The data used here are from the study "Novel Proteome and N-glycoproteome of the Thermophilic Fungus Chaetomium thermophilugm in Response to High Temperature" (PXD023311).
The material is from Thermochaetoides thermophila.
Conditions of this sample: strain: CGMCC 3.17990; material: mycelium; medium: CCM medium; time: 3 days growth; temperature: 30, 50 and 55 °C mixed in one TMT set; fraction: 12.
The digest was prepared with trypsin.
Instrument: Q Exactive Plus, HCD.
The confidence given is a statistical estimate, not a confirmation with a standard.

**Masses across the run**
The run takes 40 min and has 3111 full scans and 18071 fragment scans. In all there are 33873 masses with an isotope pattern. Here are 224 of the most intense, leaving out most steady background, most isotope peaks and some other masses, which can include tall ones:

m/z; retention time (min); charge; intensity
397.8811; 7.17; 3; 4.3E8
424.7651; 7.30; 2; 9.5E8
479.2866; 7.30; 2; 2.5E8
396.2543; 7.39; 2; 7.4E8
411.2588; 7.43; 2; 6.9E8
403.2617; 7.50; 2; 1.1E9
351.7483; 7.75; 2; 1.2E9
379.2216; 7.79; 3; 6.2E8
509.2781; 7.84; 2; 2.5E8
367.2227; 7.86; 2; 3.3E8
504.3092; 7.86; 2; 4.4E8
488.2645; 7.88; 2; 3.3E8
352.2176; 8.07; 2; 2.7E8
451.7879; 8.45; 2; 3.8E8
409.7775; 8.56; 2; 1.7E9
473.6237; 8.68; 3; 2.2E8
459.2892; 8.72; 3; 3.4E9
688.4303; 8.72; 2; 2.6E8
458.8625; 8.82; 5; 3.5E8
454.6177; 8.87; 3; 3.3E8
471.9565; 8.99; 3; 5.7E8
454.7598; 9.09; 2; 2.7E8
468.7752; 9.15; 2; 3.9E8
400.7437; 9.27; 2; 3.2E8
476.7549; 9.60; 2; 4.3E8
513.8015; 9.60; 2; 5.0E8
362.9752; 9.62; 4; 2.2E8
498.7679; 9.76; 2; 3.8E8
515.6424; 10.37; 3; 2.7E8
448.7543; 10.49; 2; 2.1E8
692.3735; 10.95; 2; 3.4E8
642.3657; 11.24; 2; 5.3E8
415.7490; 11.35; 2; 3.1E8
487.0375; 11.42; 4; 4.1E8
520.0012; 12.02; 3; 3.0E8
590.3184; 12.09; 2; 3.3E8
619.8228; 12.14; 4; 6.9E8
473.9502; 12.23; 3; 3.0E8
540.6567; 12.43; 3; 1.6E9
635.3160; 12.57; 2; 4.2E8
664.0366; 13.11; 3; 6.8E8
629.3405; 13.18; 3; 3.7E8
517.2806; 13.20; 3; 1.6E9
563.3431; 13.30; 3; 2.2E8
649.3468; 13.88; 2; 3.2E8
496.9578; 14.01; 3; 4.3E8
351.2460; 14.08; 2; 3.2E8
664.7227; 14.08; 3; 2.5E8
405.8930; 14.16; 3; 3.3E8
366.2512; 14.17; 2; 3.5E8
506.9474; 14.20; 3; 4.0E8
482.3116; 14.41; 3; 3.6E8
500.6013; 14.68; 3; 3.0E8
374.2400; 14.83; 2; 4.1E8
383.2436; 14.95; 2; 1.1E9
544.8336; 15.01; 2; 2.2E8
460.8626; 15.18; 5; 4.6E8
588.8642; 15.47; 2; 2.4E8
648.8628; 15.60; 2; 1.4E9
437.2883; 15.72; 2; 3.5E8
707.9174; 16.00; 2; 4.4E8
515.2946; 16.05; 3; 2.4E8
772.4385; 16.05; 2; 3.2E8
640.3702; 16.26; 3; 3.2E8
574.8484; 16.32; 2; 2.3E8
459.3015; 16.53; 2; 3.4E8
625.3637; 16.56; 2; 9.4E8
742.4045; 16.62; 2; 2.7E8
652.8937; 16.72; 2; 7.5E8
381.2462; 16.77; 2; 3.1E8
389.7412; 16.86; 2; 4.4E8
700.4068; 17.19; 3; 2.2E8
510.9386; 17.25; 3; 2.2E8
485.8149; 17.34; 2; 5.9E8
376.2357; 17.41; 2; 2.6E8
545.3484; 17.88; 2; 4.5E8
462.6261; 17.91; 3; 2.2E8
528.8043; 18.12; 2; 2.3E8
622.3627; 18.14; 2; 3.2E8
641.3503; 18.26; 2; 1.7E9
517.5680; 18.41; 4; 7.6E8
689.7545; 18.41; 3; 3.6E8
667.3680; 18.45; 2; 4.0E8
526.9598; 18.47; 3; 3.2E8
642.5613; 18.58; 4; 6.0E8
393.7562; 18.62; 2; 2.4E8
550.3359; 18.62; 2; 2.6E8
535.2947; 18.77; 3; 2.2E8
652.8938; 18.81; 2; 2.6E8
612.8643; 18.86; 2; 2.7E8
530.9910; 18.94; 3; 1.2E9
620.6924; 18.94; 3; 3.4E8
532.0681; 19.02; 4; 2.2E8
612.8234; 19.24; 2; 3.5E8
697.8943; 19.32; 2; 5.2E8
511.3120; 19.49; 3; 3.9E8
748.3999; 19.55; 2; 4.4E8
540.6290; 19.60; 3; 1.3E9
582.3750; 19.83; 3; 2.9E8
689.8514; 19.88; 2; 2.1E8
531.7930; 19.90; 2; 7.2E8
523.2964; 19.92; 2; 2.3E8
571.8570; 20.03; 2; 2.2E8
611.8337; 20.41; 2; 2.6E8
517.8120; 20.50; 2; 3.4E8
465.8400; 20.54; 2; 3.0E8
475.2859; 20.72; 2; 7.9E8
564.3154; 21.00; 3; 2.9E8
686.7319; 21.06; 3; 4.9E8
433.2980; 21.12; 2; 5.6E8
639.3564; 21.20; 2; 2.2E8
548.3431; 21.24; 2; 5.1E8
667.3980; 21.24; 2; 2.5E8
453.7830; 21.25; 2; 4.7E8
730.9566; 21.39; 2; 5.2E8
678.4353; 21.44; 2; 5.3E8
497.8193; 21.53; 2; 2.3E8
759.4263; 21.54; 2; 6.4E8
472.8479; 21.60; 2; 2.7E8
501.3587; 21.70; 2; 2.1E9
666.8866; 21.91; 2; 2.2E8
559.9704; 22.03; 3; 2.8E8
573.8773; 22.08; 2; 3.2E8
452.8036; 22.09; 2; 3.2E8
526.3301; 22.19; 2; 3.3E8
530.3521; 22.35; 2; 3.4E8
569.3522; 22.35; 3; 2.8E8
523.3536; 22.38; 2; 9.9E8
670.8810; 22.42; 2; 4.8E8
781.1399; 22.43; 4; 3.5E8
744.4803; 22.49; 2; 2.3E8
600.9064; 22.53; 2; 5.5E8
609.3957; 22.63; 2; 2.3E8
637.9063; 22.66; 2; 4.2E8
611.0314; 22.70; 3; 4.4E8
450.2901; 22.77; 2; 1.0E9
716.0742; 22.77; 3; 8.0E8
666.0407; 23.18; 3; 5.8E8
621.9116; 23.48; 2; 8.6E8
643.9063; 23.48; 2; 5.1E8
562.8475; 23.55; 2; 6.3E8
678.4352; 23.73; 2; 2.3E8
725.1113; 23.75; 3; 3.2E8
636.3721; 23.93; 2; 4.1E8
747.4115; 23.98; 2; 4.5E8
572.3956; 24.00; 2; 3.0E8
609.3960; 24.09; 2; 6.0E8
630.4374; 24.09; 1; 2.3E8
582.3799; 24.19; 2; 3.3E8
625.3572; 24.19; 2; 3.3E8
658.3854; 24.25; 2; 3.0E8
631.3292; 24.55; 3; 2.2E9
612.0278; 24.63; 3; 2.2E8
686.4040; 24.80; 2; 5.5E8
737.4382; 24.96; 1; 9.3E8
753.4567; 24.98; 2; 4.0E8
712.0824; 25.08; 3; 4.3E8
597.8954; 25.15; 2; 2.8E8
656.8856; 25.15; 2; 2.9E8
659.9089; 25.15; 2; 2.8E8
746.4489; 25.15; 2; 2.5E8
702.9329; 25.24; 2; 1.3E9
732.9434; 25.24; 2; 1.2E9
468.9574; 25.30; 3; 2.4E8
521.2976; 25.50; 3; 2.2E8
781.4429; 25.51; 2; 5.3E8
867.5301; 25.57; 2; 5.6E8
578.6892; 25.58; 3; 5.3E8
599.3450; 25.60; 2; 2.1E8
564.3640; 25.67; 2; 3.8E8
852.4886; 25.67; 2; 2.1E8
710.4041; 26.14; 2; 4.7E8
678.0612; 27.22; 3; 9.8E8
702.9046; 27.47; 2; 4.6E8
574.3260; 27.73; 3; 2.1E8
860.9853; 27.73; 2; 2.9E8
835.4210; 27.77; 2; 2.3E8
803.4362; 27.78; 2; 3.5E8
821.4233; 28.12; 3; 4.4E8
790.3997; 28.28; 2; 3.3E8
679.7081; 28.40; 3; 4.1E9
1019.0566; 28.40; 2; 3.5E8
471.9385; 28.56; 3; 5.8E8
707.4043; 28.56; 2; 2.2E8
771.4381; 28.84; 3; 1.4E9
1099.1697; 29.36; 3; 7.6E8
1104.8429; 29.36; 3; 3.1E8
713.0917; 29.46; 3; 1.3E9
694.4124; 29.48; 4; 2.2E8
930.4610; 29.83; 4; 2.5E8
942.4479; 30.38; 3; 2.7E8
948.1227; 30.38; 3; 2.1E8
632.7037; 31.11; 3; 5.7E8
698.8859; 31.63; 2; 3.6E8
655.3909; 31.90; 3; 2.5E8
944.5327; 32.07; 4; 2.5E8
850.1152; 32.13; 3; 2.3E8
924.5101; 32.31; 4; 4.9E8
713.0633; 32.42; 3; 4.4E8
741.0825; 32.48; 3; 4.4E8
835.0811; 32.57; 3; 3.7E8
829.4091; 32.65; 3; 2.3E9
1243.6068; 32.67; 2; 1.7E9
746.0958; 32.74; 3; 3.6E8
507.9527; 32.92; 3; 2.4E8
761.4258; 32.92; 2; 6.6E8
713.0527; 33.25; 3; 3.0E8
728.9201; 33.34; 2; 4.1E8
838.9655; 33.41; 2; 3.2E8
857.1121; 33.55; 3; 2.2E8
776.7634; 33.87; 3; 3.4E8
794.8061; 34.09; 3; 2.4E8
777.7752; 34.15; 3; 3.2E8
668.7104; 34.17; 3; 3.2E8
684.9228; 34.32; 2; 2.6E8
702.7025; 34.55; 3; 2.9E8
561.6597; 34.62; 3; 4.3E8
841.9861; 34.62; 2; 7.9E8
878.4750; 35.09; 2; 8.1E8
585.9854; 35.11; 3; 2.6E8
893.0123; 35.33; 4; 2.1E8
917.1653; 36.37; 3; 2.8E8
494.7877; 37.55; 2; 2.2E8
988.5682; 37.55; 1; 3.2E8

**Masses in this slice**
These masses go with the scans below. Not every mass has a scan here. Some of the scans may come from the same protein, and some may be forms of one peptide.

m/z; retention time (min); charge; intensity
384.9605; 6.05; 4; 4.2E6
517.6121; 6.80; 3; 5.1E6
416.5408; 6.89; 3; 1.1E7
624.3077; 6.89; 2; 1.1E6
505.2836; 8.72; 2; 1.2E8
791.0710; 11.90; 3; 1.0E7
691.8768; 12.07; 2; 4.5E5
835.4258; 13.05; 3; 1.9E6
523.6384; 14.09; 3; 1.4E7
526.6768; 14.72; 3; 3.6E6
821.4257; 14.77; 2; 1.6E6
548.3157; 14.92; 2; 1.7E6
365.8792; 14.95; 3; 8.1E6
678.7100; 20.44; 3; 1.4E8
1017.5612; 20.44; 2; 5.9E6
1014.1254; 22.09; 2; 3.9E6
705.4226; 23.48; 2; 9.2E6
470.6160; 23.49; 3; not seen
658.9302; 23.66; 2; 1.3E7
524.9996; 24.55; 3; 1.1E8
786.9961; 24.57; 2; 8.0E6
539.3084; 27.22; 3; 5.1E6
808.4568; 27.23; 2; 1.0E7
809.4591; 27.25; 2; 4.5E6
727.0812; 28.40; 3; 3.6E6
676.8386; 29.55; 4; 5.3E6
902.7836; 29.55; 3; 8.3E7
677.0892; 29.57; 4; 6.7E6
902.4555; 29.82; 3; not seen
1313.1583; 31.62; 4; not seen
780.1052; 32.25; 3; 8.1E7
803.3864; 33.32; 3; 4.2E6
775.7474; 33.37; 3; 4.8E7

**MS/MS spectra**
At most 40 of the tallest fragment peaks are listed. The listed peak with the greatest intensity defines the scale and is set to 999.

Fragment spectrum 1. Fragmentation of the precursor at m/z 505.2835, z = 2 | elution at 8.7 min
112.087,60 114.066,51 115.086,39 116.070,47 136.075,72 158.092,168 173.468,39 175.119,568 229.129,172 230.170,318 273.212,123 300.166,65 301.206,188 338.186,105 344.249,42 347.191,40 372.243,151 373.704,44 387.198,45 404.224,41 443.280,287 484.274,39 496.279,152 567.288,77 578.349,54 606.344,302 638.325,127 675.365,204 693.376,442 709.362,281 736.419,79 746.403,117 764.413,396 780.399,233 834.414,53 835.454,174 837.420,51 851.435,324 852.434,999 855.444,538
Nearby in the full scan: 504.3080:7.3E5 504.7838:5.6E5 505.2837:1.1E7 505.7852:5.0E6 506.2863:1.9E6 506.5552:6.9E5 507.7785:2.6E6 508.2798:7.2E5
Proposed peptide: (+229.16)-AAAYSAAR
Confidence in the match: 0.99
Source protein: Small glutamine-rich tetratricopeptide repeat-containing protein 2-like protein (CTHT_0031300, G0S4K2, Chaetomium thermophilum)
Marked peaks:
| m/z | ion |
|---|---|
| 175.119 | y1 |
| 404.224 | y4 |
| 567.288 | y5 |
| 638.325 | y6 |
| 709.362 | y7 |
| 301.206 | b1 |
| 372.243 | b2 |
| 443.280 | b3 |
| 606.344 | b4 |
| 693.376 | b5 |
| 764.413 | b6 |
| 835.454 | b7 |
| 158.092 | y1-NH3 |
| 229.129 | y2-NH3 |
| 300.166 | y3-NH3 |
| 387.198 | y4-NH3 |
| 675.365 | b5-H2O |
| 746.403 | b6-H2O |
| 273.212 | a1 |
| 344.249 | a2 |
| 578.349 | a4 |
| 736.419 | a6 |
| 496.279 | prec-H2O++ |
| 112.087 | R-NH3 immonium |
| 136.075 | Y immonium |
| 230.170 | tag ion |

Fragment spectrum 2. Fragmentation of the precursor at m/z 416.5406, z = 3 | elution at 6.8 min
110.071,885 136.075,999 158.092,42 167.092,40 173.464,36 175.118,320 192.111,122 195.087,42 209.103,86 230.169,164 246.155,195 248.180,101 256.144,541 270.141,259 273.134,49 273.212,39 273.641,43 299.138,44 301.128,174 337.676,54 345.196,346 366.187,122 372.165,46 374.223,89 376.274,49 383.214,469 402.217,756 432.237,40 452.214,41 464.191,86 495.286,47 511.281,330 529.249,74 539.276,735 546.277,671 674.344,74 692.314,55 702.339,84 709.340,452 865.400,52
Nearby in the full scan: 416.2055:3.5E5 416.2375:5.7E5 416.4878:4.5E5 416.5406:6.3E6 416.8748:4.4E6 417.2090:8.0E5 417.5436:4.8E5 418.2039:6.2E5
Proposed peptide: (+229.16)-N(+0.98)GHYYHAR
Confidence in the match: 0.99
Source protein: Gamma-butyrobetaine hydroxylase-like protein (CTHT_0019990, G0S378, Chaetomium thermophilum)
Marked peaks:
| m/z | ion |
|---|---|
| 175.118 | y1 |
| 246.155 | y2 |
| 383.214 | y3 |
| 192.111 | y3++ |
| 546.277 | y4 |
| 273.641 | y4++ |
| 709.340 | y5 |
| 452.214 | y7++ |
| 345.196 | b1 |
| 402.217 | b2 |
| 539.276 | b3 |
| 270.141 | b3++ |
| 702.339 | b4 |
| 865.400 | b5 |
| 158.092 | y1-NH3 |
| 366.187 | y3-NH3 |
| 529.249 | y4-NH3 |
| 692.314 | y5-NH3 |
| 374.223 | a2 |
| 511.281 | a3 |
| 674.344 | a4 |
| 167.092 | internal GH-CO |
| 195.087 | internal GH |
| 209.103 | internal HA |
| 273.134 | internal HY-CO |
| 301.128 | internal HY |
| 372.165 | internal YHA |
| 464.191 | internal HYY |
| 110.071 | H immonium |
| 136.075 | Y immonium |
| 230.169 | tag ion |

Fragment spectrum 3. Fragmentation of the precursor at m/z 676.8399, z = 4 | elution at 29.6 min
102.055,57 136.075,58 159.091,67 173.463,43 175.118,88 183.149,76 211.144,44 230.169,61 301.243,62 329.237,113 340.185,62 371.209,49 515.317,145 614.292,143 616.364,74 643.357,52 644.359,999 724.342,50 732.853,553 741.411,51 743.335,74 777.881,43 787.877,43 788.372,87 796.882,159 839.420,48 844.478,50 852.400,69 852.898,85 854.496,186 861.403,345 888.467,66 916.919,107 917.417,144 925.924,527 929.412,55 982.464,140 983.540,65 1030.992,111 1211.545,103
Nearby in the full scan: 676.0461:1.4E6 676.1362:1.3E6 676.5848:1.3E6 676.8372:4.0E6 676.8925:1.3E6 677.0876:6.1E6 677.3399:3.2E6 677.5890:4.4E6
Proposed peptide: (+229.16)-VWEPLEEQPRPGQWEYFER
Confidence in the match: 0.99
Source protein: NADH-ubiquinone oxidoreductase-like protein (CTHT_0029890, G0S8H4, Chaetomium thermophilum)
Marked peaks:
| m/z | ion |
|---|---|
| 175.118 | y1 |
| 614.292 | y4 |
| 743.335 | y5 |
| 929.412 | y6 |
| 1211.545 | y9 |
| 732.853 | y11++ |
| 796.882 | y12++ |
| 861.403 | y13++ |
| 925.924 | y14++ |
| 982.464 | y15++ |
| 1030.992 | y16++ |
| 329.237 | b1 |
| 515.317 | b2 |
| 644.359 | b3 |
| 741.411 | b4 |
| 854.496 | b5 |
| 983.540 | b6 |
| 888.467 | b13++ |
| 724.342 | y11-NH3++ |
| 787.877 | y12-H2O++ |
| 788.372 | y12-NH3++ |
| 852.400 | y13-H2O++ |
| 852.898 | y13-NH3++ |
| 916.919 | y14-H2O++ |
| 917.417 | y14-NH3++ |
| 301.243 | a1 |
| 616.364 | a3 |
| 183.149 | internal PL-CO |
| 211.144 | internal PL |
| 340.185 | internal EPL |
| 102.055 | E immonium |
| 136.075 | Y immonium |
| 159.091 | W immonium |
| 230.169 | tag ion |

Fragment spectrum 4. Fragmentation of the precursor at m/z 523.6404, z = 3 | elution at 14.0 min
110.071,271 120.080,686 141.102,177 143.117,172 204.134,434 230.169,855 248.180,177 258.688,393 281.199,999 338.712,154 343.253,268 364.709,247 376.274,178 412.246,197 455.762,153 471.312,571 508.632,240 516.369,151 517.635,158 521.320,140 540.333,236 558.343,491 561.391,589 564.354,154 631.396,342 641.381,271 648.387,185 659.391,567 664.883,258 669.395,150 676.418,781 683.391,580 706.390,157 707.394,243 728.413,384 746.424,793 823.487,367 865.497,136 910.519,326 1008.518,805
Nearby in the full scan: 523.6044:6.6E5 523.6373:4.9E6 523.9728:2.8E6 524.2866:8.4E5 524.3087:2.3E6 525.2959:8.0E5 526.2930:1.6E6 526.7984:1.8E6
Proposed peptide: (+42.01)-TK(+229.16)GTSSFGK(+229.16)R
Confidence in the match: 0.55
Alternatives: (+42.01)-TK(+229.16)GTSFSGK(+229.16)R (0.15)
Two adjacent residues could be the other way round.
Source protein: Ribosomal protein L37 (CTHT_0011850, G0S101, Chaetomium thermophilum), if the peptide is right
Marked peaks, assuming the first:
| m/z | ion |
|---|---|
| 823.487 | y5 |
| 412.246 | y5++ |
| 910.519 | y6 |
| 455.762 | y6++ |
| 558.343 | b3 |
| 659.391 | b4 |
| 746.424 | b5 |
| 540.333 | b3-H2O |
| 641.381 | b4-H2O |
| 728.413 | b5-H2O |
| 364.709 | b5-H2O++ |
| 517.635 | prec-H2O+++ |
| 120.080 | F immonium |
| 230.169 | tag ion |

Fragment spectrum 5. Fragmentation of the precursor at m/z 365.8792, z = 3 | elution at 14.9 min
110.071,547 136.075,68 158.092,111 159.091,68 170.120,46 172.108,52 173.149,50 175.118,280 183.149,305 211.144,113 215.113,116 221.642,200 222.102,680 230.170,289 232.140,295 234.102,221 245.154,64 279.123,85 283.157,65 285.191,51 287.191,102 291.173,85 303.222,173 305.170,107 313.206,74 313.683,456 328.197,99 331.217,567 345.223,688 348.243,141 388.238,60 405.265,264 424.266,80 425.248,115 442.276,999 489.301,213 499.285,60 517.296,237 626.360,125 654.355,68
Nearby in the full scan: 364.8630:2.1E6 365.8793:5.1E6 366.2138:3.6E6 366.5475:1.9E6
Proposed peptide: (+229.16)-TWHPLGR
Confidence in the match: 0.99
Source protein: Dolichyl-diphosphooligosaccharide--protein glycosyltransferase subunit STT3 (CTHT_0009650, G0S0D7, Chaetomium thermophilum)
Marked peaks:
| m/z | ion |
|---|---|
| 175.118 | y1 |
| 232.140 | y2 |
| 345.223 | y3 |
| 442.276 | y4 |
| 221.642 | y4++ |
| 331.217 | b1 |
| 517.296 | b2 |
| 654.355 | b3 |
| 158.092 | y1-NH3 |
| 215.113 | y2-NH3 |
| 328.197 | y3-NH3 |
| 424.266 | y4-H2O |
| 425.248 | y4-NH3 |
| 499.285 | b2-H2O |
| 303.222 | a1 |
| 489.301 | a2 |
| 626.360 | a3 |
| 183.149 | internal PL-CO |
| 211.144 | internal PL |
| 110.071 | H immonium |
| 159.091 | W immonium |
| 230.170 | tag ion |

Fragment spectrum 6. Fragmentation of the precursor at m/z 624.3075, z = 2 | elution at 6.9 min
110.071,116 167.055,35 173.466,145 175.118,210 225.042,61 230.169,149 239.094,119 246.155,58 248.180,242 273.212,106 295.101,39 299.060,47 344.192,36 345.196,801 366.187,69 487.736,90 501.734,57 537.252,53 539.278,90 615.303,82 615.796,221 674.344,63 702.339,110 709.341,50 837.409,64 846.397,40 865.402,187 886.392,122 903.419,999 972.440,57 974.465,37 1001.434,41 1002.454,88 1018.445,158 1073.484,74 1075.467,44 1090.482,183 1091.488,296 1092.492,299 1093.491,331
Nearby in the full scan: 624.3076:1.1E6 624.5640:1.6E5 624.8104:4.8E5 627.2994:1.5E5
The same neutral mass as scan 2, in a different charge state and at about the same time. Shared peaks include scan 2's b1, b3, b4, b5, y1, y2 and y5.
Proposed peptide: (+229.16)-N(+0.98)GHYYHAR
Confidence in the match: 0.99
Source protein: Gamma-butyrobetaine hydroxylase-like protein (CTHT_0019990, G0S378, Chaetomium thermophilum)
Marked peaks:
| m/z | ion |
|---|---|
| 175.118 | y1 |
| 246.155 | y2 |
| 709.341 | y5 |
| 846.397 | y6 |
| 903.419 | y7 |
| 345.196 | b1 |
| 539.278 | b3 |
| 702.339 | b4 |
| 865.402 | b5 |
| 1002.454 | b6 |
| 501.734 | b6++ |
| 537.252 | b7++ |
| 366.187 | y3-NH3 |
| 886.392 | y7-NH3 |
| 674.344 | a4 |
| 837.409 | a5 |
| 974.465 | a6 |
| 615.303 | prec-H2O++ |
| 615.796 | prec-NH3++ |
| 110.071 | H immonium |
| 230.169 | tag ion |

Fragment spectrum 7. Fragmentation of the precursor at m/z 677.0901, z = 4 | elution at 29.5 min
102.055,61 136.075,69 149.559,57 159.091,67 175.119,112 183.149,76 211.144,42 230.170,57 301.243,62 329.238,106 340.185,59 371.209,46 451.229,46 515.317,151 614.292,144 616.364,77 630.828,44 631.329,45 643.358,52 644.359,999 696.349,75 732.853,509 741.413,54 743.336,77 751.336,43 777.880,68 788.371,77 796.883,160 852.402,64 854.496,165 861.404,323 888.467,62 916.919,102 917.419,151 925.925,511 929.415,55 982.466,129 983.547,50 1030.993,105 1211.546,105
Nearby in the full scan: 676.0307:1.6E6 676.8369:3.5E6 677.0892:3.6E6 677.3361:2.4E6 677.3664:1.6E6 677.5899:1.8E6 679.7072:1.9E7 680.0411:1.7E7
Proposed peptide: (+229.16)-VWEPLEEQPRPGQWEYFER picked at isotope +1
Confidence in the match: 0.99
Source protein: NADH-ubiquinone oxidoreductase-like protein (CTHT_0029890, G0S8H4, Chaetomium thermophilum)
Marked peaks:
| m/z | ion |
|---|---|
| 175.119 | y1 |
| 451.229 | y3 |
| 614.292 | y4 |
| 743.336 | y5 |
| 929.415 | y6 |
| 1211.546 | y9 |
| 732.853 | y11++ |
| 796.883 | y12++ |
| 861.404 | y13++ |
| 925.925 | y14++ |
| 982.466 | y15++ |
| 1030.993 | y16++ |
| 329.238 | b1 |
| 515.317 | b2 |
| 644.359 | b3 |
| 741.413 | b4 |
| 854.496 | b5 |
| 983.547 | b6 |
| 888.467 | b13++ |
| 788.371 | y12-NH3++ |
| 852.402 | y13-H2O++ |
| 916.919 | y14-H2O++ |
| 917.419 | y14-NH3++ |
| 301.243 | a1 |
| 616.364 | a3 |
| 183.149 | internal PL-CO |
| 211.144 | internal PL |
| 340.185 | internal EPL |
| 102.055 | E immonium |
| 136.075 | Y immonium |
| 159.091 | W immonium |
| 230.170 | tag ion |

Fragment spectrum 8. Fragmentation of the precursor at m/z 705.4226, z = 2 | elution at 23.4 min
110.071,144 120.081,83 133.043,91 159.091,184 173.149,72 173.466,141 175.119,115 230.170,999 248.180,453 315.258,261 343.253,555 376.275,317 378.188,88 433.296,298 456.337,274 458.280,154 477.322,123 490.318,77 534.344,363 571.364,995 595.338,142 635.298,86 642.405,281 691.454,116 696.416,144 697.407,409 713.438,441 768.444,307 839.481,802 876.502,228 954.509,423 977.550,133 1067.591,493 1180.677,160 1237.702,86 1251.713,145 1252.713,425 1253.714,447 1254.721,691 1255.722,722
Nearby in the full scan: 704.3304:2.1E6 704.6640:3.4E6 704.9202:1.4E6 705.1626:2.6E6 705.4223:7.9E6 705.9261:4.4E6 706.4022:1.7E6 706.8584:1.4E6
Proposed peptide: (+229.16)-LLDAAYTGK(+229.16)
Confidence in the match: 0.99
Source protein: Serine/threonine-protein phosphatase (CTHT_0053250, G0SDW6, Chaetomium thermophilum)
Marked peaks:
| m/z | ion |
|---|---|
| 376.275 | y1 |
| 433.296 | y2 |
| 534.344 | y3 |
| 697.407 | y4 |
| 768.444 | y5 |
| 839.481 | y6 |
| 954.509 | y7 |
| 1067.591 | y8 |
| 343.253 | b1 |
| 456.337 | b2 |
| 571.364 | b3 |
| 642.405 | b4 |
| 713.438 | b5 |
| 876.502 | b6 |
| 977.550 | b7 |
| 315.258 | a1 |
| 696.416 | prec-H2O++ |
| 230.170 | tag ion |

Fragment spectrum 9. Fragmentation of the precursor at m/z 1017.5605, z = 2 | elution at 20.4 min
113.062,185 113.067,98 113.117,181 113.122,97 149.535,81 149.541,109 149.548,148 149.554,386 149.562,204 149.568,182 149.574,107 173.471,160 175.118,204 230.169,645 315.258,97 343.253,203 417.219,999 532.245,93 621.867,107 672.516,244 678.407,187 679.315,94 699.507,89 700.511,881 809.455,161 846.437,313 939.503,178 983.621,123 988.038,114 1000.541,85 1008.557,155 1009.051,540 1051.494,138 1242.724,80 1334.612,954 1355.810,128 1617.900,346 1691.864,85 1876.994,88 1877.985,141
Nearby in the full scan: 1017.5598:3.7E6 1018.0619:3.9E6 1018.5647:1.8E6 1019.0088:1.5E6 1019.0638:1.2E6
Proposed peptide: (+229.16)-LK(+229.16)PGEC(+57.02)VIFDNQR
Confidence in the match: 0.99
Source protein: Gamma-butyrobetaine hydroxylase-like protein (CTHT_0019990, G0S378, Chaetomium thermophilum)
Marked peaks:
| m/z | ion |
|---|---|
| 175.118 | y1 |
| 417.219 | y3 |
| 532.245 | y4 |
| 679.315 | y5 |
| 1051.494 | y8 |
| 1334.612 | y11 |
| 1691.864 | y12 |
| 846.437 | y12++ |
| 343.253 | b1 |
| 700.511 | b2 |
| 983.621 | b5 |
| 1242.724 | b7 |
| 621.867 | b7++ |
| 1355.810 | b8 |
| 678.407 | b8++ |
| 1617.900 | b10 |
| 809.455 | b10++ |
| 315.258 | a1 |
| 672.516 | a2 |
| 1008.557 | prec-H2O++ |
| 1009.051 | prec-NH3++ |
| 230.169 | tag ion |

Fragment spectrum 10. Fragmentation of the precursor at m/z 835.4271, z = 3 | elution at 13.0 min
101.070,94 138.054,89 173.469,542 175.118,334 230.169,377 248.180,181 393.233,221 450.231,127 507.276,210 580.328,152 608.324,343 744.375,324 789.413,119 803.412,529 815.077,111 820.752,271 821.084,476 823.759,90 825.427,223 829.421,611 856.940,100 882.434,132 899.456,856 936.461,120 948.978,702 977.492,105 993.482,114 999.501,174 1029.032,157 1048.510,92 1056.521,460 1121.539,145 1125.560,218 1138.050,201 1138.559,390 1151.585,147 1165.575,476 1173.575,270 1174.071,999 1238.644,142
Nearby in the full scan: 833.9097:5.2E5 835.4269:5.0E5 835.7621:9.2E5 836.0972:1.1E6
Proposed peptide: (+229.16)-YNTPSGSGQQISRPPSGLSGER
Confidence in the match: 0.90
Source protein: Putative GTP binding protein (CTHT_0027820, G0S788, Chaetomium thermophilum)
Marked peaks:
| m/z | ion |
|---|---|
| 175.118 | y1 |
| 899.456 | y9 |
| 450.231 | y9++ |
| 856.940 | y17++ |
| 948.978 | y19++ |
| 999.501 | y20++ |
| 1056.521 | y21++ |
| 393.233 | b1 |
| 507.276 | b2 |
| 608.324 | b3 |
| 936.461 | b7 |
| 993.482 | b8 |
| 1121.539 | b9 |
| 803.412 | b13++ |
| 1029.032 | b18++ |
| 1165.575 | b21++ |
| 882.434 | y9-NH3 |
| 1125.560 | y11-NH3 |
| 1238.644 | y12-NH3 |
| 580.328 | a3 |
| 829.421 | prec-H2O+++ |
| 101.070 | Q immonium |
| 230.169 | tag ion |

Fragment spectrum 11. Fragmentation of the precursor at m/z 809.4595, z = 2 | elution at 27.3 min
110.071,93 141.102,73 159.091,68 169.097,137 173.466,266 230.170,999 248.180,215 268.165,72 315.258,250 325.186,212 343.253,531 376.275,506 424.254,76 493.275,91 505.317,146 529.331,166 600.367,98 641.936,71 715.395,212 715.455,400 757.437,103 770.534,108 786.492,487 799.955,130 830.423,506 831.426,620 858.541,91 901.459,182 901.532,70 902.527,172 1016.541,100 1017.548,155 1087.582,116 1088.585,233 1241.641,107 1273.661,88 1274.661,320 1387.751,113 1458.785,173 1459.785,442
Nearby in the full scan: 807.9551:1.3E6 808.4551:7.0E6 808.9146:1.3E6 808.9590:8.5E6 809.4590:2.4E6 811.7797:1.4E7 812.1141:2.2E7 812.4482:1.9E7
Proposed peptide: (+229.16)-LWADDAPLEK(+229.16) picked at isotope +2
Confidence in the match: 0.99
Source protein: Kinase (CTHT_0035620, G0S6Z8, Chaetomium thermophilum)
Marked peaks:
| m/z | ion |
|---|---|
| 376.275 | y1 |
| 505.317 | y2 |
| 715.455 | y4 |
| 786.492 | y5 |
| 1016.541 | y7 |
| 1087.582 | y8 |
| 1273.661 | y9 |
| 343.253 | b1 |
| 529.331 | b2 |
| 600.367 | b3 |
| 715.395 | b4 |
| 830.423 | b5 |
| 901.459 | b6 |
| 315.258 | a1 |
| 141.102 | internal AP-CO |
| 169.097 | internal AP |
| 159.091 | W immonium |
| 230.170 | tag ion |
| 831.426 | b5 isotope |
| 1017.548 | y7 isotope |
| 1088.585 | y8 isotope |
| 1274.661 | y9 isotope |

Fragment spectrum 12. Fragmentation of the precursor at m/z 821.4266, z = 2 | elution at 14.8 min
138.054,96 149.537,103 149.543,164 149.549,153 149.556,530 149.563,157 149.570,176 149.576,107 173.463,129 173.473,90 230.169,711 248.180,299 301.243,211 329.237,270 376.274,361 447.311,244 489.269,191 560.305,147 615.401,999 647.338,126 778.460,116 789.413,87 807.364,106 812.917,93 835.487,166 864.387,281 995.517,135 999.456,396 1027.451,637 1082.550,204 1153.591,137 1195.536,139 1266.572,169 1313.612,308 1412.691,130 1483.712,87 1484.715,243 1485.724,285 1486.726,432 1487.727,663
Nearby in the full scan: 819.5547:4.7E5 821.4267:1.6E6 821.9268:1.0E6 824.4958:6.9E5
Proposed peptide: (+229.16)-VC(+57.02)ASC(+57.02)GYPAAK(+229.16)
Confidence in the match: 0.99
Source protein: Ribosomal protein L37 (CTHT_0011850, G0S101, Chaetomium thermophilum)
Marked peaks:
| m/z | ion |
|---|---|
| 376.274 | y1 |
| 447.311 | y2 |
| 615.401 | y4 |
| 778.460 | y5 |
| 835.487 | y6 |
| 995.517 | y7 |
| 1082.550 | y8 |
| 1153.591 | y9 |
| 1313.612 | y10 |
| 329.237 | b1 |
| 489.269 | b2 |
| 560.305 | b3 |
| 647.338 | b4 |
| 807.364 | b5 |
| 864.387 | b6 |
| 1027.451 | b7 |
| 1195.536 | b9 |
| 1266.572 | b10 |
| 301.243 | a1 |
| 999.456 | a7 |
| 812.917 | prec-NH3++ |
| 230.169 | tag ion |

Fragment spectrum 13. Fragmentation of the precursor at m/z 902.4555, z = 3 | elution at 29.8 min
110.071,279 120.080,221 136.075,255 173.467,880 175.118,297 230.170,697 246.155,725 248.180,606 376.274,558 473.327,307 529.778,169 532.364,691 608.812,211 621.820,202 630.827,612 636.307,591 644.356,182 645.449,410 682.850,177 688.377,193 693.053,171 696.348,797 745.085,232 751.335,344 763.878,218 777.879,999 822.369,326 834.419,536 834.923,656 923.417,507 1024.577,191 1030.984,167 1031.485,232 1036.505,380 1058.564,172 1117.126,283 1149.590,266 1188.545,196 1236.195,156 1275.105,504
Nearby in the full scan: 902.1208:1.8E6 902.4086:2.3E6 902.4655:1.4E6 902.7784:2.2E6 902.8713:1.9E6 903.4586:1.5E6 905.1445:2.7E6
Proposed peptide: (+229.16)-VWEPLEEQPRPGQWEYFER picked at isotope +1
Confidence in the match: 0.20
Alternatives: (+229.16)-LGTAEGEGPHFVEGFDMDAAIRR picked at isotope +1 (0.15)
Different peptides fit this precursor.
Source protein: NADH-ubiquinone oxidoreductase-like protein (CTHT_0029890, G0S8H4, Chaetomium thermophilum), if the peptide is right
Marked peaks, assuming the first:
| m/z | ion |
|---|---|
| 175.118 | y1 |
| 1030.984 | y16++ |
| 1188.545 | y18++ |
| 644.356 | b3 |
| 120.080 | F immonium |
| 136.075 | Y immonium |
| 230.170 | tag ion |
| 1031.485 | y16++ isotope |

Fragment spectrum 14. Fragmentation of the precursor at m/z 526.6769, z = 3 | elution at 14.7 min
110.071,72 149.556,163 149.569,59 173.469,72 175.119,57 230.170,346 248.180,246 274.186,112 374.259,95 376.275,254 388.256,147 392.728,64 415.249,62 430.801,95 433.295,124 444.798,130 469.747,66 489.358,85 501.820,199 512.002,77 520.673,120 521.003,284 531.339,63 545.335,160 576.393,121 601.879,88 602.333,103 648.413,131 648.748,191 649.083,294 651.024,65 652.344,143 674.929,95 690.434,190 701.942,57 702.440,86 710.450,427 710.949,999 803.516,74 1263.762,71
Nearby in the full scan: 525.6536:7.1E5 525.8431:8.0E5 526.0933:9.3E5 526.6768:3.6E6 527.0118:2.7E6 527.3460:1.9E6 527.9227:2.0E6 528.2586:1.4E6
Proposed peptide: (+229.16)-K(+229.16)STLNSIK(+229.16)
Confidence in the match: 0.99
Source protein: Putative GTP binding protein (CTHT_0027820, G0S788, Chaetomium thermophilum)
Marked peaks:
| m/z | ion |
|---|---|
| 376.275 | y1 |
| 489.358 | y2 |
| 576.393 | y3 |
| 690.434 | y4 |
| 803.516 | y5 |
| 388.256 | b3++ |
| 444.798 | b4++ |
| 501.820 | b5++ |
| 545.335 | b6++ |
| 601.879 | b7++ |
| 520.673 | prec-H2O+++ |
| 521.003 | prec-NH3+++ |
| 230.170 | tag ion |

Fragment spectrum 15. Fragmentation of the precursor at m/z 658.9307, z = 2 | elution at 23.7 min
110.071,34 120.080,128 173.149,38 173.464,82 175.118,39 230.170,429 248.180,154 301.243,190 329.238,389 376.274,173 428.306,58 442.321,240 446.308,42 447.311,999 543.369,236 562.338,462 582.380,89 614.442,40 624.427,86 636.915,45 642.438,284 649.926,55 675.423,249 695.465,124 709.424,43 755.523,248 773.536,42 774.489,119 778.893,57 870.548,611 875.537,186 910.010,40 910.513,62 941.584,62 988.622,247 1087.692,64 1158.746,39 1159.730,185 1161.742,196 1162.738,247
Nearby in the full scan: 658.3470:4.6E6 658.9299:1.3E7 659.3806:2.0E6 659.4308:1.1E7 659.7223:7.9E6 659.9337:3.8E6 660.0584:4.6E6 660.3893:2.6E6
Proposed peptide: (+229.16)-VLTVIN(+0.98)AK(+229.16)
Confidence in the match: 0.99
Source protein: Dolichyl-diphosphooligosaccharide--protein glycosyltransferase subunit STT3 (CTHT_0009650, G0S0D7, Chaetomium thermophilum)
Marked peaks:
| m/z | ion |
|---|---|
| 376.274 | y1 |
| 447.311 | y2 |
| 562.338 | y3 |
| 675.423 | y4 |
| 774.489 | y5 |
| 875.537 | y6 |
| 988.622 | y7 |
| 329.238 | b1 |
| 442.321 | b2 |
| 543.369 | b3 |
| 642.438 | b4 |
| 755.523 | b5 |
| 870.548 | b6 |
| 941.584 | b7 |
| 624.427 | b4-H2O |
| 301.243 | a1 |
| 614.442 | a4 |
| 649.926 | prec-H2O++ |
| 230.170 | tag ion |

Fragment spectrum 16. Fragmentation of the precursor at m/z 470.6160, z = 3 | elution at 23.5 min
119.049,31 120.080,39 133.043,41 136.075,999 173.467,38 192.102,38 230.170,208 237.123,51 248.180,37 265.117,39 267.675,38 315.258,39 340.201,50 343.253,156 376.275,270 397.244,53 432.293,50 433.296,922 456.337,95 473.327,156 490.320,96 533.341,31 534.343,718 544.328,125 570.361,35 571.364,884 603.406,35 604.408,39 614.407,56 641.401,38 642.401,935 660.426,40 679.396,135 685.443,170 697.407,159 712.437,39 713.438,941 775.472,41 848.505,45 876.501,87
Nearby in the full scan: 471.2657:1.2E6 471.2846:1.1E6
Same neutral mass as scan 8, in a different charge state and at about the same time. Shared peaks include scan 8's b3, b4, b5, b6, y1, y2, y3 and y4.
Proposed peptide: (+229.16)-LLDAAYTGK(+229.16)
Confidence in the match: 0.99
Source protein: Serine/threonine-protein phosphatase (CTHT_0053250, G0SDW6, Chaetomium thermophilum)
Marked peaks:
| m/z | ion |
|---|---|
| 376.275 | y1 |
| 433.296 | y2 |
| 534.343 | y3 |
| 267.675 | y3++ |
| 697.407 | y4 |
| 343.253 | b1 |
| 456.337 | b2 |
| 571.364 | b3 |
| 642.401 | b4 |
| 713.438 | b5 |
| 876.501 | b6 |
| 679.396 | y4-H2O |
| 340.201 | y4-H2O++ |
| 315.258 | a1 |
| 614.407 | a4 |
| 685.443 | a5 |
| 848.505 | a6 |
| 237.123 | internal YT-CO |
| 265.117 | internal YT |
| 136.075 | Y immonium |
| 230.170 | tag ion |

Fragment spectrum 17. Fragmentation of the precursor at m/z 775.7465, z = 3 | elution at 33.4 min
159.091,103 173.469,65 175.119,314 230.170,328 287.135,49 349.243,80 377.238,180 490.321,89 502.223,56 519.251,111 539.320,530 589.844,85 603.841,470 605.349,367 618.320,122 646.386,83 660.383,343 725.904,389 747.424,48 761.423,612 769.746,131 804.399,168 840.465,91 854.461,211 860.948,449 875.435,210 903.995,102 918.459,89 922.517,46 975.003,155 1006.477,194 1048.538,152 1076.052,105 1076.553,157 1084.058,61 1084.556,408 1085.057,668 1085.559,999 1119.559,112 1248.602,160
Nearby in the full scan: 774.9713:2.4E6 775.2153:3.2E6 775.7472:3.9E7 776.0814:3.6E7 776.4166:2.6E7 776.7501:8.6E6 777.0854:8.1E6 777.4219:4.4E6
Proposed peptide: (+229.16)-FIDK(+229.16)DEIMAWVSQER
Confidence in the match: 0.99
Source protein: Gamma-butyrobetaine hydroxylase-like protein (CTHT_0019990, G0S378, Chaetomium thermophilum)
Marked peaks:
| m/z | ion |
|---|---|
| 175.119 | y1 |
| 519.251 | y4 |
| 618.320 | y5 |
| 804.399 | y6 |
| 875.435 | y7 |
| 1006.477 | y8 |
| 1119.559 | y9 |
| 1248.602 | y10 |
| 860.948 | y12++ |
| 918.459 | y13++ |
| 975.003 | y14++ |
| 377.238 | b1 |
| 490.321 | b2 |
| 605.349 | b3 |
| 539.320 | b5++ |
| 603.841 | b6++ |
| 660.383 | b7++ |
| 725.904 | b8++ |
| 761.423 | b9++ |
| 854.461 | b10++ |
| 903.995 | b11++ |
| 1076.052 | b14++ |
| 287.135 | y2-NH3 |
| 502.223 | y4-NH3 |
| 349.243 | a1 |
| 769.746 | prec-H2O+++ |
| 159.091 | W immonium |
| 230.170 | tag ion |
| 1076.553 | b14++ isotope |

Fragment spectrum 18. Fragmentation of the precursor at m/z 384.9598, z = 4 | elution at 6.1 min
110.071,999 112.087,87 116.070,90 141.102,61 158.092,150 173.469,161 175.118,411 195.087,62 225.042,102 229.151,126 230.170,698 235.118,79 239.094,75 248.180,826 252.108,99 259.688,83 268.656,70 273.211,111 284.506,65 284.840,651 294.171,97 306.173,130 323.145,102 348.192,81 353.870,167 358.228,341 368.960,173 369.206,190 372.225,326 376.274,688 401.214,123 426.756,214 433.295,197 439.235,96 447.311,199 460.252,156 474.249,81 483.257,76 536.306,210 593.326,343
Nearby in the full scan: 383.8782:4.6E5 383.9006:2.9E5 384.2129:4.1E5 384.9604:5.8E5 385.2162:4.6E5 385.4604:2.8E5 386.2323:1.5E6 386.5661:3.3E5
Proposed peptide: no confident match

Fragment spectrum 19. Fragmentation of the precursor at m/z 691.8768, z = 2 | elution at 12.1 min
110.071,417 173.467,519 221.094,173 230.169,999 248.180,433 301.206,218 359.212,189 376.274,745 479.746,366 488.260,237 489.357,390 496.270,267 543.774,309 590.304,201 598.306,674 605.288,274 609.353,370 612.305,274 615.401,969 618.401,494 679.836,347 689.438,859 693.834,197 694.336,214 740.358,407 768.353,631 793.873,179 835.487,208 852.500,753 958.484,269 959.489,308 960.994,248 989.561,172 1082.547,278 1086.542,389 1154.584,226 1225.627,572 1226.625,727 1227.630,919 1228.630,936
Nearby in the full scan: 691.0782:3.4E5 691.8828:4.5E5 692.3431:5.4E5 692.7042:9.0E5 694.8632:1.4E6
Compared with scan 12, this peptide measures about 259.10 Da lighter. Shared peaks include scan 12's y1, y4, y6 and y8. Shifted by that mass: that scan's b3 to 301.206 (b1 here), b6 to 605.288 (b4 here), b7 to 768.353 (b5 here).
Proposed peptide: (+229.16)-ASC(+57.02)GYPAAK(+229.16)
Confidence in the match: 0.99
Source protein: Ribosomal protein L37 (CTHT_0011850, G0S101, Chaetomium thermophilum)
Marked peaks:
| m/z | ion |
|---|---|
| 376.274 | y1 |
| 615.401 | y4 |
| 835.487 | y6 |
| 1082.547 | y8 |
| 301.206 | b1 |
| 605.288 | b4 |
| 768.353 | b5 |
| 740.358 | a5 |
| 230.169 | tag ion |

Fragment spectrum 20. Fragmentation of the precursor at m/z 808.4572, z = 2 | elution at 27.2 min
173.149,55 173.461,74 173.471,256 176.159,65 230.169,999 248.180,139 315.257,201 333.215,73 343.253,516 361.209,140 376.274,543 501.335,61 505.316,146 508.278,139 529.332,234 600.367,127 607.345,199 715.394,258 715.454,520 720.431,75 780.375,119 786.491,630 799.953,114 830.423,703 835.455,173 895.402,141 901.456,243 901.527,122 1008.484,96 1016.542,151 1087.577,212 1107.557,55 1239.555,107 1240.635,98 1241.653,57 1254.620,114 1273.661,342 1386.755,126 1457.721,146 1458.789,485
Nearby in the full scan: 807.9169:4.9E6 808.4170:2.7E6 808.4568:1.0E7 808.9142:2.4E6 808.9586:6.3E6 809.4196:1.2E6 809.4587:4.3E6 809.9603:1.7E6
Proposed peptide: (+229.16)-LWADDAPLEK(+229.16)
Confidence in the match: 0.99
Source protein: Kinase (CTHT_0035620, G0S6Z8, Chaetomium thermophilum)
Marked peaks:
| m/z | ion |
|---|---|
| 376.274 | y1 |
| 505.316 | y2 |
| 715.454 | y4 |
| 786.491 | y5 |
| 1016.542 | y7 |
| 1087.577 | y8 |
| 1273.661 | y9 |
| 343.253 | b1 |
| 529.332 | b2 |
| 600.367 | b3 |
| 715.394 | b4 |
| 830.423 | b5 |
| 901.456 | b6 |
| 1240.635 | b9 |
| 315.257 | a1 |
| 501.335 | a2 |
| 230.169 | tag ion |
Probably co-isolated: (+229.16)-MFVLDEC(+57.02)DK(+229.16), 2+, precursor 807.91. Ions: b2 508.278, b3 607.345, b4 720.431, y4 780.375, b5 835.455, y5 895.402, y6 1008.484, y7 1107.557, b8 1239.555, y8 1254.620

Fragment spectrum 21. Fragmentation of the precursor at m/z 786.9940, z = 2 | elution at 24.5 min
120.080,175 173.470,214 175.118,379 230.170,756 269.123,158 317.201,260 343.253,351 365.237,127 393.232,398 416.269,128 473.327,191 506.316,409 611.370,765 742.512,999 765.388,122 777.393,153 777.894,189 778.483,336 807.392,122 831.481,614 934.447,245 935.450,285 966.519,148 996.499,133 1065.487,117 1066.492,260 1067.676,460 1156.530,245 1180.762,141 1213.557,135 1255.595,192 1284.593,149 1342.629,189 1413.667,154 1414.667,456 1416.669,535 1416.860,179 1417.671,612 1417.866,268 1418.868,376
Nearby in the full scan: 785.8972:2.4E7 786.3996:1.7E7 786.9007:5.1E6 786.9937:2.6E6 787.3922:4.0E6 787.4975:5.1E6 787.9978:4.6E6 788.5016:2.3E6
Proposed peptide: (+229.16)-YLPLDLRPK(+229.16)
Confidence in the match: 0.95
Source protein: Dolichyl-diphosphooligosaccharide--protein glycosyltransferase subunit STT3 (CTHT_0009650, G0S0D7, Chaetomium thermophilum)
Marked peaks:
| m/z | ion |
|---|---|
| 473.327 | y2 |
| 742.512 | y4 |
| 1067.676 | y7 |
| 1180.762 | y8 |
| 393.232 | b1 |
| 506.316 | b2 |
| 831.481 | b5 |
| 365.237 | a1 |
| 778.483 | prec-NH3++ |
| 230.170 | tag ion |

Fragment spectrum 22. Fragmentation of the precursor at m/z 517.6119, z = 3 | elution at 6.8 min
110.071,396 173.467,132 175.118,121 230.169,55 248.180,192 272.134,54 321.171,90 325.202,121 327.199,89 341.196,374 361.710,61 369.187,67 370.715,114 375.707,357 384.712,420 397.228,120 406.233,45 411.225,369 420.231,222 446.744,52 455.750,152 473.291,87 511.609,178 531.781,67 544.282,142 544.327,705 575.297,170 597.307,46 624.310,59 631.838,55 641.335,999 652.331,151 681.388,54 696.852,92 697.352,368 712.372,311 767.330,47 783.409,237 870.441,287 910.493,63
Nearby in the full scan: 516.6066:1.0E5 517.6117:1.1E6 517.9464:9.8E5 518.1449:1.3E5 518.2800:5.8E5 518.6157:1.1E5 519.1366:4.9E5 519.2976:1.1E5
Proposed peptide: (+229.16)-VSGAHSAAPGTPNR
Confidence in the match: 0.99
Source protein: Uncharacterized protein (CTHT_0025260, G0S5X4, Chaetomium thermophilum)
Marked peaks:
| m/z | ion |
|---|---|
| 175.118 | y1 |
| 544.282 | y5 |
| 641.335 | y6 |
| 321.171 | y6++ |
| 712.372 | y7 |
| 783.409 | y8 |
| 870.441 | y9 |
| 473.291 | b3 |
| 544.327 | b4 |
| 681.388 | b5 |
| 341.196 | b5++ |
| 384.712 | b6++ |
| 420.231 | b7++ |
| 910.493 | b8 |
| 455.750 | b8++ |
| 631.838 | b12++ |
| 272.134 | y2-NH3 |
| 369.187 | y3-NH3 |
| 624.310 | y6-NH3 |
| 375.707 | b6-H2O++ |
| 411.225 | b7-H2O++ |
| 446.744 | b8-H2O++ |
| 511.609 | prec-H2O+++ |
| 110.071 | H immonium |
| 230.169 | tag ion |

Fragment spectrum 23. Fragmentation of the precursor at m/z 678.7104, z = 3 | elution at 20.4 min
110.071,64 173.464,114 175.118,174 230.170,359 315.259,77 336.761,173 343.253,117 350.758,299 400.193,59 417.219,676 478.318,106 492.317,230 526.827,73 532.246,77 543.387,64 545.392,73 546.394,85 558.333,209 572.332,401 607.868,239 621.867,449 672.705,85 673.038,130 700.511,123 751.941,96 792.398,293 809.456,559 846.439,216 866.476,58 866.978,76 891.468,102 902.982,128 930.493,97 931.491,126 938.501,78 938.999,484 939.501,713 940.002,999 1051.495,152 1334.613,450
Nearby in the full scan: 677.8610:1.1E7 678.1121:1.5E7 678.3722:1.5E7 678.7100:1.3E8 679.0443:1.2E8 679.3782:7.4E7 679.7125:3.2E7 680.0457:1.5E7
Same neutral mass as scan 9, in a different charge state and at about the same time. Recurring here: scan 9's b7++, b10++, y1, y3, y4, y8, y11 and y12++.
Proposed peptide: (+229.16)-LK(+229.16)PGEC(+57.02)VIFDNQR
Confidence in the match: 0.99
Source protein: Gamma-butyrobetaine hydroxylase-like protein (CTHT_0019990, G0S378, Chaetomium thermophilum)
Marked peaks:
| m/z | ion |
|---|---|
| 175.118 | y1 |
| 417.219 | y3 |
| 532.246 | y4 |
| 792.398 | y6 |
| 891.468 | y7 |
| 1051.495 | y8 |
| 1334.613 | y11 |
| 846.439 | y12++ |
| 343.253 | b1 |
| 700.511 | b2 |
| 350.758 | b2++ |
| 492.317 | b5++ |
| 572.332 | b6++ |
| 621.867 | b7++ |
| 751.941 | b9++ |
| 809.456 | b10++ |
| 866.476 | b11++ |
| 400.193 | y3-NH3 |
| 315.259 | a1 |
| 672.705 | prec-H2O+++ |
| 673.038 | prec-NH3+++ |
| 230.170 | tag ion |
| 866.978 | b11++ isotope |

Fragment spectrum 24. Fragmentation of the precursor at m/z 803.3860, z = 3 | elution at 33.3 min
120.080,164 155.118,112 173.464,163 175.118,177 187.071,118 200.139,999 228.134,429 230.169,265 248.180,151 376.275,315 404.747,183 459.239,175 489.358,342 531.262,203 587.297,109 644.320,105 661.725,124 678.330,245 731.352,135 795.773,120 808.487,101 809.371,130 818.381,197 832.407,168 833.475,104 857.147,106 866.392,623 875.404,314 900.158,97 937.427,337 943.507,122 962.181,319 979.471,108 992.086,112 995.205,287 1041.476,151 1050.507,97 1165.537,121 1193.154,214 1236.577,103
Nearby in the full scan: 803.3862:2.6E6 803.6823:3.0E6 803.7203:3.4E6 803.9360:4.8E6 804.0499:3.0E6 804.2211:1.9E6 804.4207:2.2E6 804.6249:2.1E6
Proposed peptide: (+229.16)-GGN(+0.98)GAGSSGPSLADLAGMFGGGGAGR
Confidence in the match: 0.95
Source protein: Small glutamine-rich tetratricopeptide repeat-containing protein 2-like protein (CTHT_0031300, G0S4K2, Chaetomium thermophilum)
Marked peaks:
| m/z | ion |
|---|---|
| 175.118 | y1 |
| 531.262 | y7 |
| 678.330 | y8 |
| 809.371 | y9 |
| 866.392 | y10 |
| 937.427 | y11 |
| 1050.507 | y12 |
| 1165.537 | y13 |
| 1236.577 | y14 |
| 459.239 | b3 |
| 587.297 | b5 |
| 644.320 | b6 |
| 731.352 | b7 |
| 818.381 | b8 |
| 875.404 | b9 |
| 1041.476 | b11-H2O |
| 187.071 | internal AD |
| 120.080 | F immonium |
| 230.169 | tag ion |

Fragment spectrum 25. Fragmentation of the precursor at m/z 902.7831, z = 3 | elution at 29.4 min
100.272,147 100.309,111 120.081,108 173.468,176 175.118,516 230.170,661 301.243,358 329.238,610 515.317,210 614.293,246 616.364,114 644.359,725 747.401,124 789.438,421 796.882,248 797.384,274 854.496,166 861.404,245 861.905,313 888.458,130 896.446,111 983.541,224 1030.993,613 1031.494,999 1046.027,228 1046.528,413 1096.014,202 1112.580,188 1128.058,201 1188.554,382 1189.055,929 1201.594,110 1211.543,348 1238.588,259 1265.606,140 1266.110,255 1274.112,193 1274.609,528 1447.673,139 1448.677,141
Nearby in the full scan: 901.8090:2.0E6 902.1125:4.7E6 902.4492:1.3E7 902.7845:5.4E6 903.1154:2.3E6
Proposed peptide: (+229.16)-VWEPLEEQPRPGQWEYFER picked at isotope +2
Confidence in the match: 0.99
Source protein: NADH-ubiquinone oxidoreductase-like protein (CTHT_0029890, G0S8H4, Chaetomium thermophilum)
Marked peaks:
| m/z | ion |
|---|---|
| 175.118 | y1 |
| 614.293 | y4 |
| 1211.543 | y9 |
| 796.882 | y12++ |
| 861.404 | y13++ |
| 1030.993 | y16++ |
| 1188.554 | y18++ |
| 329.238 | b1 |
| 515.317 | b2 |
| 644.359 | b3 |
| 854.496 | b5 |
| 983.541 | b6 |
| 1112.580 | b7 |
| 747.401 | b10++ |
| 888.458 | b13++ |
| 1046.027 | b15++ |
| 1265.606 | b18++ |
| 1447.673 | y11-NH3 |
| 301.243 | a1 |
| 616.364 | a3 |
| 896.446 | prec-NH3+++ |
| 120.081 | F immonium |
| 230.170 | tag ion |
| 797.384 | y12++ isotope |
| 861.905 | y13++ isotope |
| 1031.494 | y16++ isotope |
| 1046.528 | b15++ isotope |
| 1189.055 | y18++ isotope |
| 1266.110 | b18++ isotope |
| 1448.677 | y11-NH3 isotope |

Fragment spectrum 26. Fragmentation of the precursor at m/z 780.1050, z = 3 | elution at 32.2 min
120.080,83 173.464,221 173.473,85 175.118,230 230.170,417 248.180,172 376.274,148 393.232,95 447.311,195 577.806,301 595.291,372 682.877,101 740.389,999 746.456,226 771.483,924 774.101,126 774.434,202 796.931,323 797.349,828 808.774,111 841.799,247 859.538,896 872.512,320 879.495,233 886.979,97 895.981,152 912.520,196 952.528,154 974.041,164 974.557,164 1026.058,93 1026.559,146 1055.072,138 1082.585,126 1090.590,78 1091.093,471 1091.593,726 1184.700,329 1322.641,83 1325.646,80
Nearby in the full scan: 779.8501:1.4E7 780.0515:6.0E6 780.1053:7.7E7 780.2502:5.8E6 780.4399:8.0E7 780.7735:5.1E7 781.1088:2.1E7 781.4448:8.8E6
Proposed peptide: (+229.16)-YSDSDK(+229.16)PLDLPTLFLR
Confidence in the match: 0.99
Source protein: Gamma-butyrobetaine hydroxylase-like protein (CTHT_0019990, G0S378, Chaetomium thermophilum)
Marked peaks:
| m/z | ion |
|---|---|
| 175.118 | y1 |
| 746.456 | y6 |
| 859.538 | y7 |
| 974.557 | y8 |
| 1184.700 | y10 |
| 771.483 | y11++ |
| 872.512 | y13++ |
| 393.232 | b1 |
| 595.291 | b3 |
| 797.349 | b5 |
| 577.806 | b6++ |
| 682.877 | b8++ |
| 740.389 | b9++ |
| 796.931 | b10++ |
| 895.981 | b12++ |
| 952.528 | b13++ |
| 1026.058 | b14++ |
| 886.979 | b12-H2O++ |
| 774.101 | prec-H2O+++ |
| 774.434 | prec-NH3+++ |
| 120.080 | F immonium |
| 230.170 | tag ion |
| 1026.559 | b14++ isotope |

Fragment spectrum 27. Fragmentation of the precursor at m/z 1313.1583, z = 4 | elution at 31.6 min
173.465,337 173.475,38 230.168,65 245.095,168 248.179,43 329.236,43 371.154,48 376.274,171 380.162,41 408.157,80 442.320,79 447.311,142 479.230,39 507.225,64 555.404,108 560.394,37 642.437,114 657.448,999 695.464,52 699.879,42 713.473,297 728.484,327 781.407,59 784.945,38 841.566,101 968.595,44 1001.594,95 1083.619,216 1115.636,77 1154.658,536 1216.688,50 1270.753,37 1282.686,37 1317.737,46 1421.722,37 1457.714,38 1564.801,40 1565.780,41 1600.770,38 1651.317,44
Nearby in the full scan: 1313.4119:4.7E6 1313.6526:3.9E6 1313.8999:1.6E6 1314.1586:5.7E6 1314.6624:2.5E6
Proposed peptide: unidentified

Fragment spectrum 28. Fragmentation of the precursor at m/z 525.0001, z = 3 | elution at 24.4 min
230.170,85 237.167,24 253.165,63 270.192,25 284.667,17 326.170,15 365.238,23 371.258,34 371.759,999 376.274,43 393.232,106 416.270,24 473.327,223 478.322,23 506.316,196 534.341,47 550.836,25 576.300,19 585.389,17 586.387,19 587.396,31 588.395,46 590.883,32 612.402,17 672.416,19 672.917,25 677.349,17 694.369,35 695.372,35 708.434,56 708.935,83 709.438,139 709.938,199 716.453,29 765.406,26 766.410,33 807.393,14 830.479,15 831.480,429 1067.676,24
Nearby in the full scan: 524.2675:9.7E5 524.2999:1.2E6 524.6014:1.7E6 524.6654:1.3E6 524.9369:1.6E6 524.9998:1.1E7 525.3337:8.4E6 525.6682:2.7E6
Same neutral mass as scan 21, at another charge and at about the same time. The peaks in common include scan 21's b1, b2, b5, y2 and y7.
Proposed peptide: (+229.16)-YLPLDLRPK(+229.16)
Confidence in the match: 0.99
Source protein: Dolichyl-diphosphooligosaccharide--protein glycosyltransferase subunit STT3 (CTHT_0009650, G0S0D7, Chaetomium thermophilum)
Marked peaks:
| m/z | ion |
|---|---|
| 376.274 | y1 |
| 473.327 | y2 |
| 237.167 | y2++ |
| 371.759 | y4++ |
| 1067.676 | y7 |
| 534.341 | y7++ |
| 590.883 | y8++ |
| 393.232 | b1 |
| 506.316 | b2 |
| 716.453 | b4 |
| 831.480 | b5 |
| 550.836 | b7++ |
| 612.402 | y3-NH3 |
| 365.238 | a1 |
| 478.322 | a2 |
| 270.192 | internal LR |
| 326.170 | internal PLD |
| 230.170 | tag ion |

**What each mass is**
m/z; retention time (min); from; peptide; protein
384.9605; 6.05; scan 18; not assigned; -
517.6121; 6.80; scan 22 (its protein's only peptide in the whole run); (+229.16)-VSGAHSAAPGTPNR; Uncharacterized protein (G0S5X4) (rests on one peptide)
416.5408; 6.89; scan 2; (+229.16)-N(+0.98)GHYYHAR; Gamma-butyrobetaine hydroxylase-like protein (G0S378)
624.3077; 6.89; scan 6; (+229.16)-N(+0.98)GHYYHAR; Gamma-butyrobetaine hydroxylase-like protein (G0S378)
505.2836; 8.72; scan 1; (+229.16)-AAAYSAAR; Small glutamine-rich tetratricopeptide repeat-containing protein 2-like protein (G0S4K2)
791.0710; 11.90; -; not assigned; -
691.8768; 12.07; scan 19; (+229.16)-ASC(+57.02)GYPAAK(+229.16); Ribosomal protein L37 (G0S101)
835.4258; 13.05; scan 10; (+229.16)-YNTPSGSGQQISRPPSGLSGER; Putative GTP binding protein (G0S788)
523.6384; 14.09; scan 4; (+42.01)-TK(+229.16)GTSSFGK(+229.16)R (uncertain); Ribosomal protein L37 (G0S101), if the peptide is right
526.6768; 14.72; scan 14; (+229.16)-K(+229.16)STLNSIK(+229.16); Putative GTP binding protein (G0S788)
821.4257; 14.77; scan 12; (+229.16)-VC(+57.02)ASC(+57.02)GYPAAK(+229.16); Ribosomal protein L37 (G0S101)
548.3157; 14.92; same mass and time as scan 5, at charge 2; (+229.16)-TWHPLGR; Dolichyl-diphosphooligosaccharide--protein glycosyltransferase subunit STT3 (G0S0D7)
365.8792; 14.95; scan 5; (+229.16)-TWHPLGR; Dolichyl-diphosphooligosaccharide--protein glycosyltransferase subunit STT3 (G0S0D7)
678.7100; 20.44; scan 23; (+229.16)-LK(+229.16)PGEC(+57.02)VIFDNQR; Gamma-butyrobetaine hydroxylase-like protein (G0S378)
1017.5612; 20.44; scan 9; (+229.16)-LK(+229.16)PGEC(+57.02)VIFDNQR; Gamma-butyrobetaine hydroxylase-like protein (G0S378)
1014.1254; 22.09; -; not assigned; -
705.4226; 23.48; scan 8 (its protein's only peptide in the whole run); (+229.16)-LLDAAYTGK(+229.16); Serine/threonine-protein phosphatase (G0SDW6) (rests on one peptide)
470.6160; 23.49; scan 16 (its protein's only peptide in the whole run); (+229.16)-LLDAAYTGK(+229.16); Serine/threonine-protein phosphatase (G0SDW6) (rests on one peptide)
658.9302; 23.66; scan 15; (+229.16)-VLTVIN(+0.98)AK(+229.16); Dolichyl-diphosphooligosaccharide--protein glycosyltransferase subunit STT3 (G0S0D7)
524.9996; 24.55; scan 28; (+229.16)-YLPLDLRPK(+229.16); Dolichyl-diphosphooligosaccharide--protein glycosyltransferase subunit STT3 (G0S0D7)
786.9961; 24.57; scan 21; (+229.16)-YLPLDLRPK(+229.16); Dolichyl-diphosphooligosaccharide--protein glycosyltransferase subunit STT3 (G0S0D7)
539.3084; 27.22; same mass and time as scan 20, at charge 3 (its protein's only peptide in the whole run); (+229.16)-LWADDAPLEK(+229.16); Kinase (G0S6Z8) (rests on one peptide)
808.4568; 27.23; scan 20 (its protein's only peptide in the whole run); (+229.16)-LWADDAPLEK(+229.16); Kinase (G0S6Z8) (rests on one peptide)
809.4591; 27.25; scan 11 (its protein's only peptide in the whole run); (+229.16)-LWADDAPLEK(+229.16) picked at isotope +2; Kinase (G0S6Z8) (rests on one peptide)
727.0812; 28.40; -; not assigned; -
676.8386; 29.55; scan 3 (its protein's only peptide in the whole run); (+229.16)-VWEPLEEQPRPGQWEYFER; NADH-ubiquinone oxidoreductase-like protein (G0S8H4) (rests on one peptide)
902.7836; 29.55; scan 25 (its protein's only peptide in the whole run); (+229.16)-VWEPLEEQPRPGQWEYFER picked at isotope +2; NADH-ubiquinone oxidoreductase-like protein (G0S8H4) (rests on one peptide)
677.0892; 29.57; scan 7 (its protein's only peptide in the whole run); (+229.16)-VWEPLEEQPRPGQWEYFER picked at isotope +1; NADH-ubiquinone oxidoreductase-like protein (G0S8H4) (rests on one peptide)
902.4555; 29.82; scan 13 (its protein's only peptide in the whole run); (+229.16)-VWEPLEEQPRPGQWEYFER picked at isotope +1 (only a guess); NADH-ubiquinone oxidoreductase-like protein (G0S8H4), if the peptide is right (rests on one peptide)
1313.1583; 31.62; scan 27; not assigned; -
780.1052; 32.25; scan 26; (+229.16)-YSDSDK(+229.16)PLDLPTLFLR; Gamma-butyrobetaine hydroxylase-like protein (G0S378)
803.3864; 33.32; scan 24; (+229.16)-GGN(+0.98)GAGSSGPSLADLAGMFGGGGAGR; Small glutamine-rich tetratricopeptide repeat-containing protein 2-like protein (G0S4K2)
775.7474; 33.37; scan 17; (+229.16)-FIDK(+229.16)DEIMAWVSQER; Gamma-butyrobetaine hydroxylase-like protein (G0S378)

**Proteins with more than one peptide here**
- Scans 1 and 24: 2 peptides of Small glutamine-rich tetratricopeptide repeat-containing protein 2-like protein (CTHT_0031300, G0S4K2, Chaetomium thermophilum). These scans cover residues 152-159 and 251-276 of its 356 residues.
- Scans 2, 6, 9, 17, 23 and 26: 4 peptides of Gamma-butyrobetaine hydroxylase-like protein (CTHT_0019990, G0S378, Chaetomium thermophilum). These scans cover residues 162-177, 419-426, 487-499 and 541-555 of its 617 residues.
- Scans 5, 15, 21 and 28: 3 peptides of Dolichyl-diphosphooligosaccharide--protein glycosyltransferase subunit STT3 (CTHT_0009650, G0S0D7, Chaetomium thermophilum). These scans cover residues 59-66, 80-88 and 271-277 of its 935 residues.
- Scans 10 and 14: 2 peptides of Putative GTP binding protein (CTHT_0027820, G0S788, Chaetomium thermophilum). These scans cover residues 65-86 and 207-214 of its 310 residues.
- Scans 12 and 19: 2 peptides of Ribosomal protein L37 (CTHT_0011850, G0S101, Chaetomium thermophilum). These scans cover residues 33-43 of its 95 residues. Scan 4 may belong here too.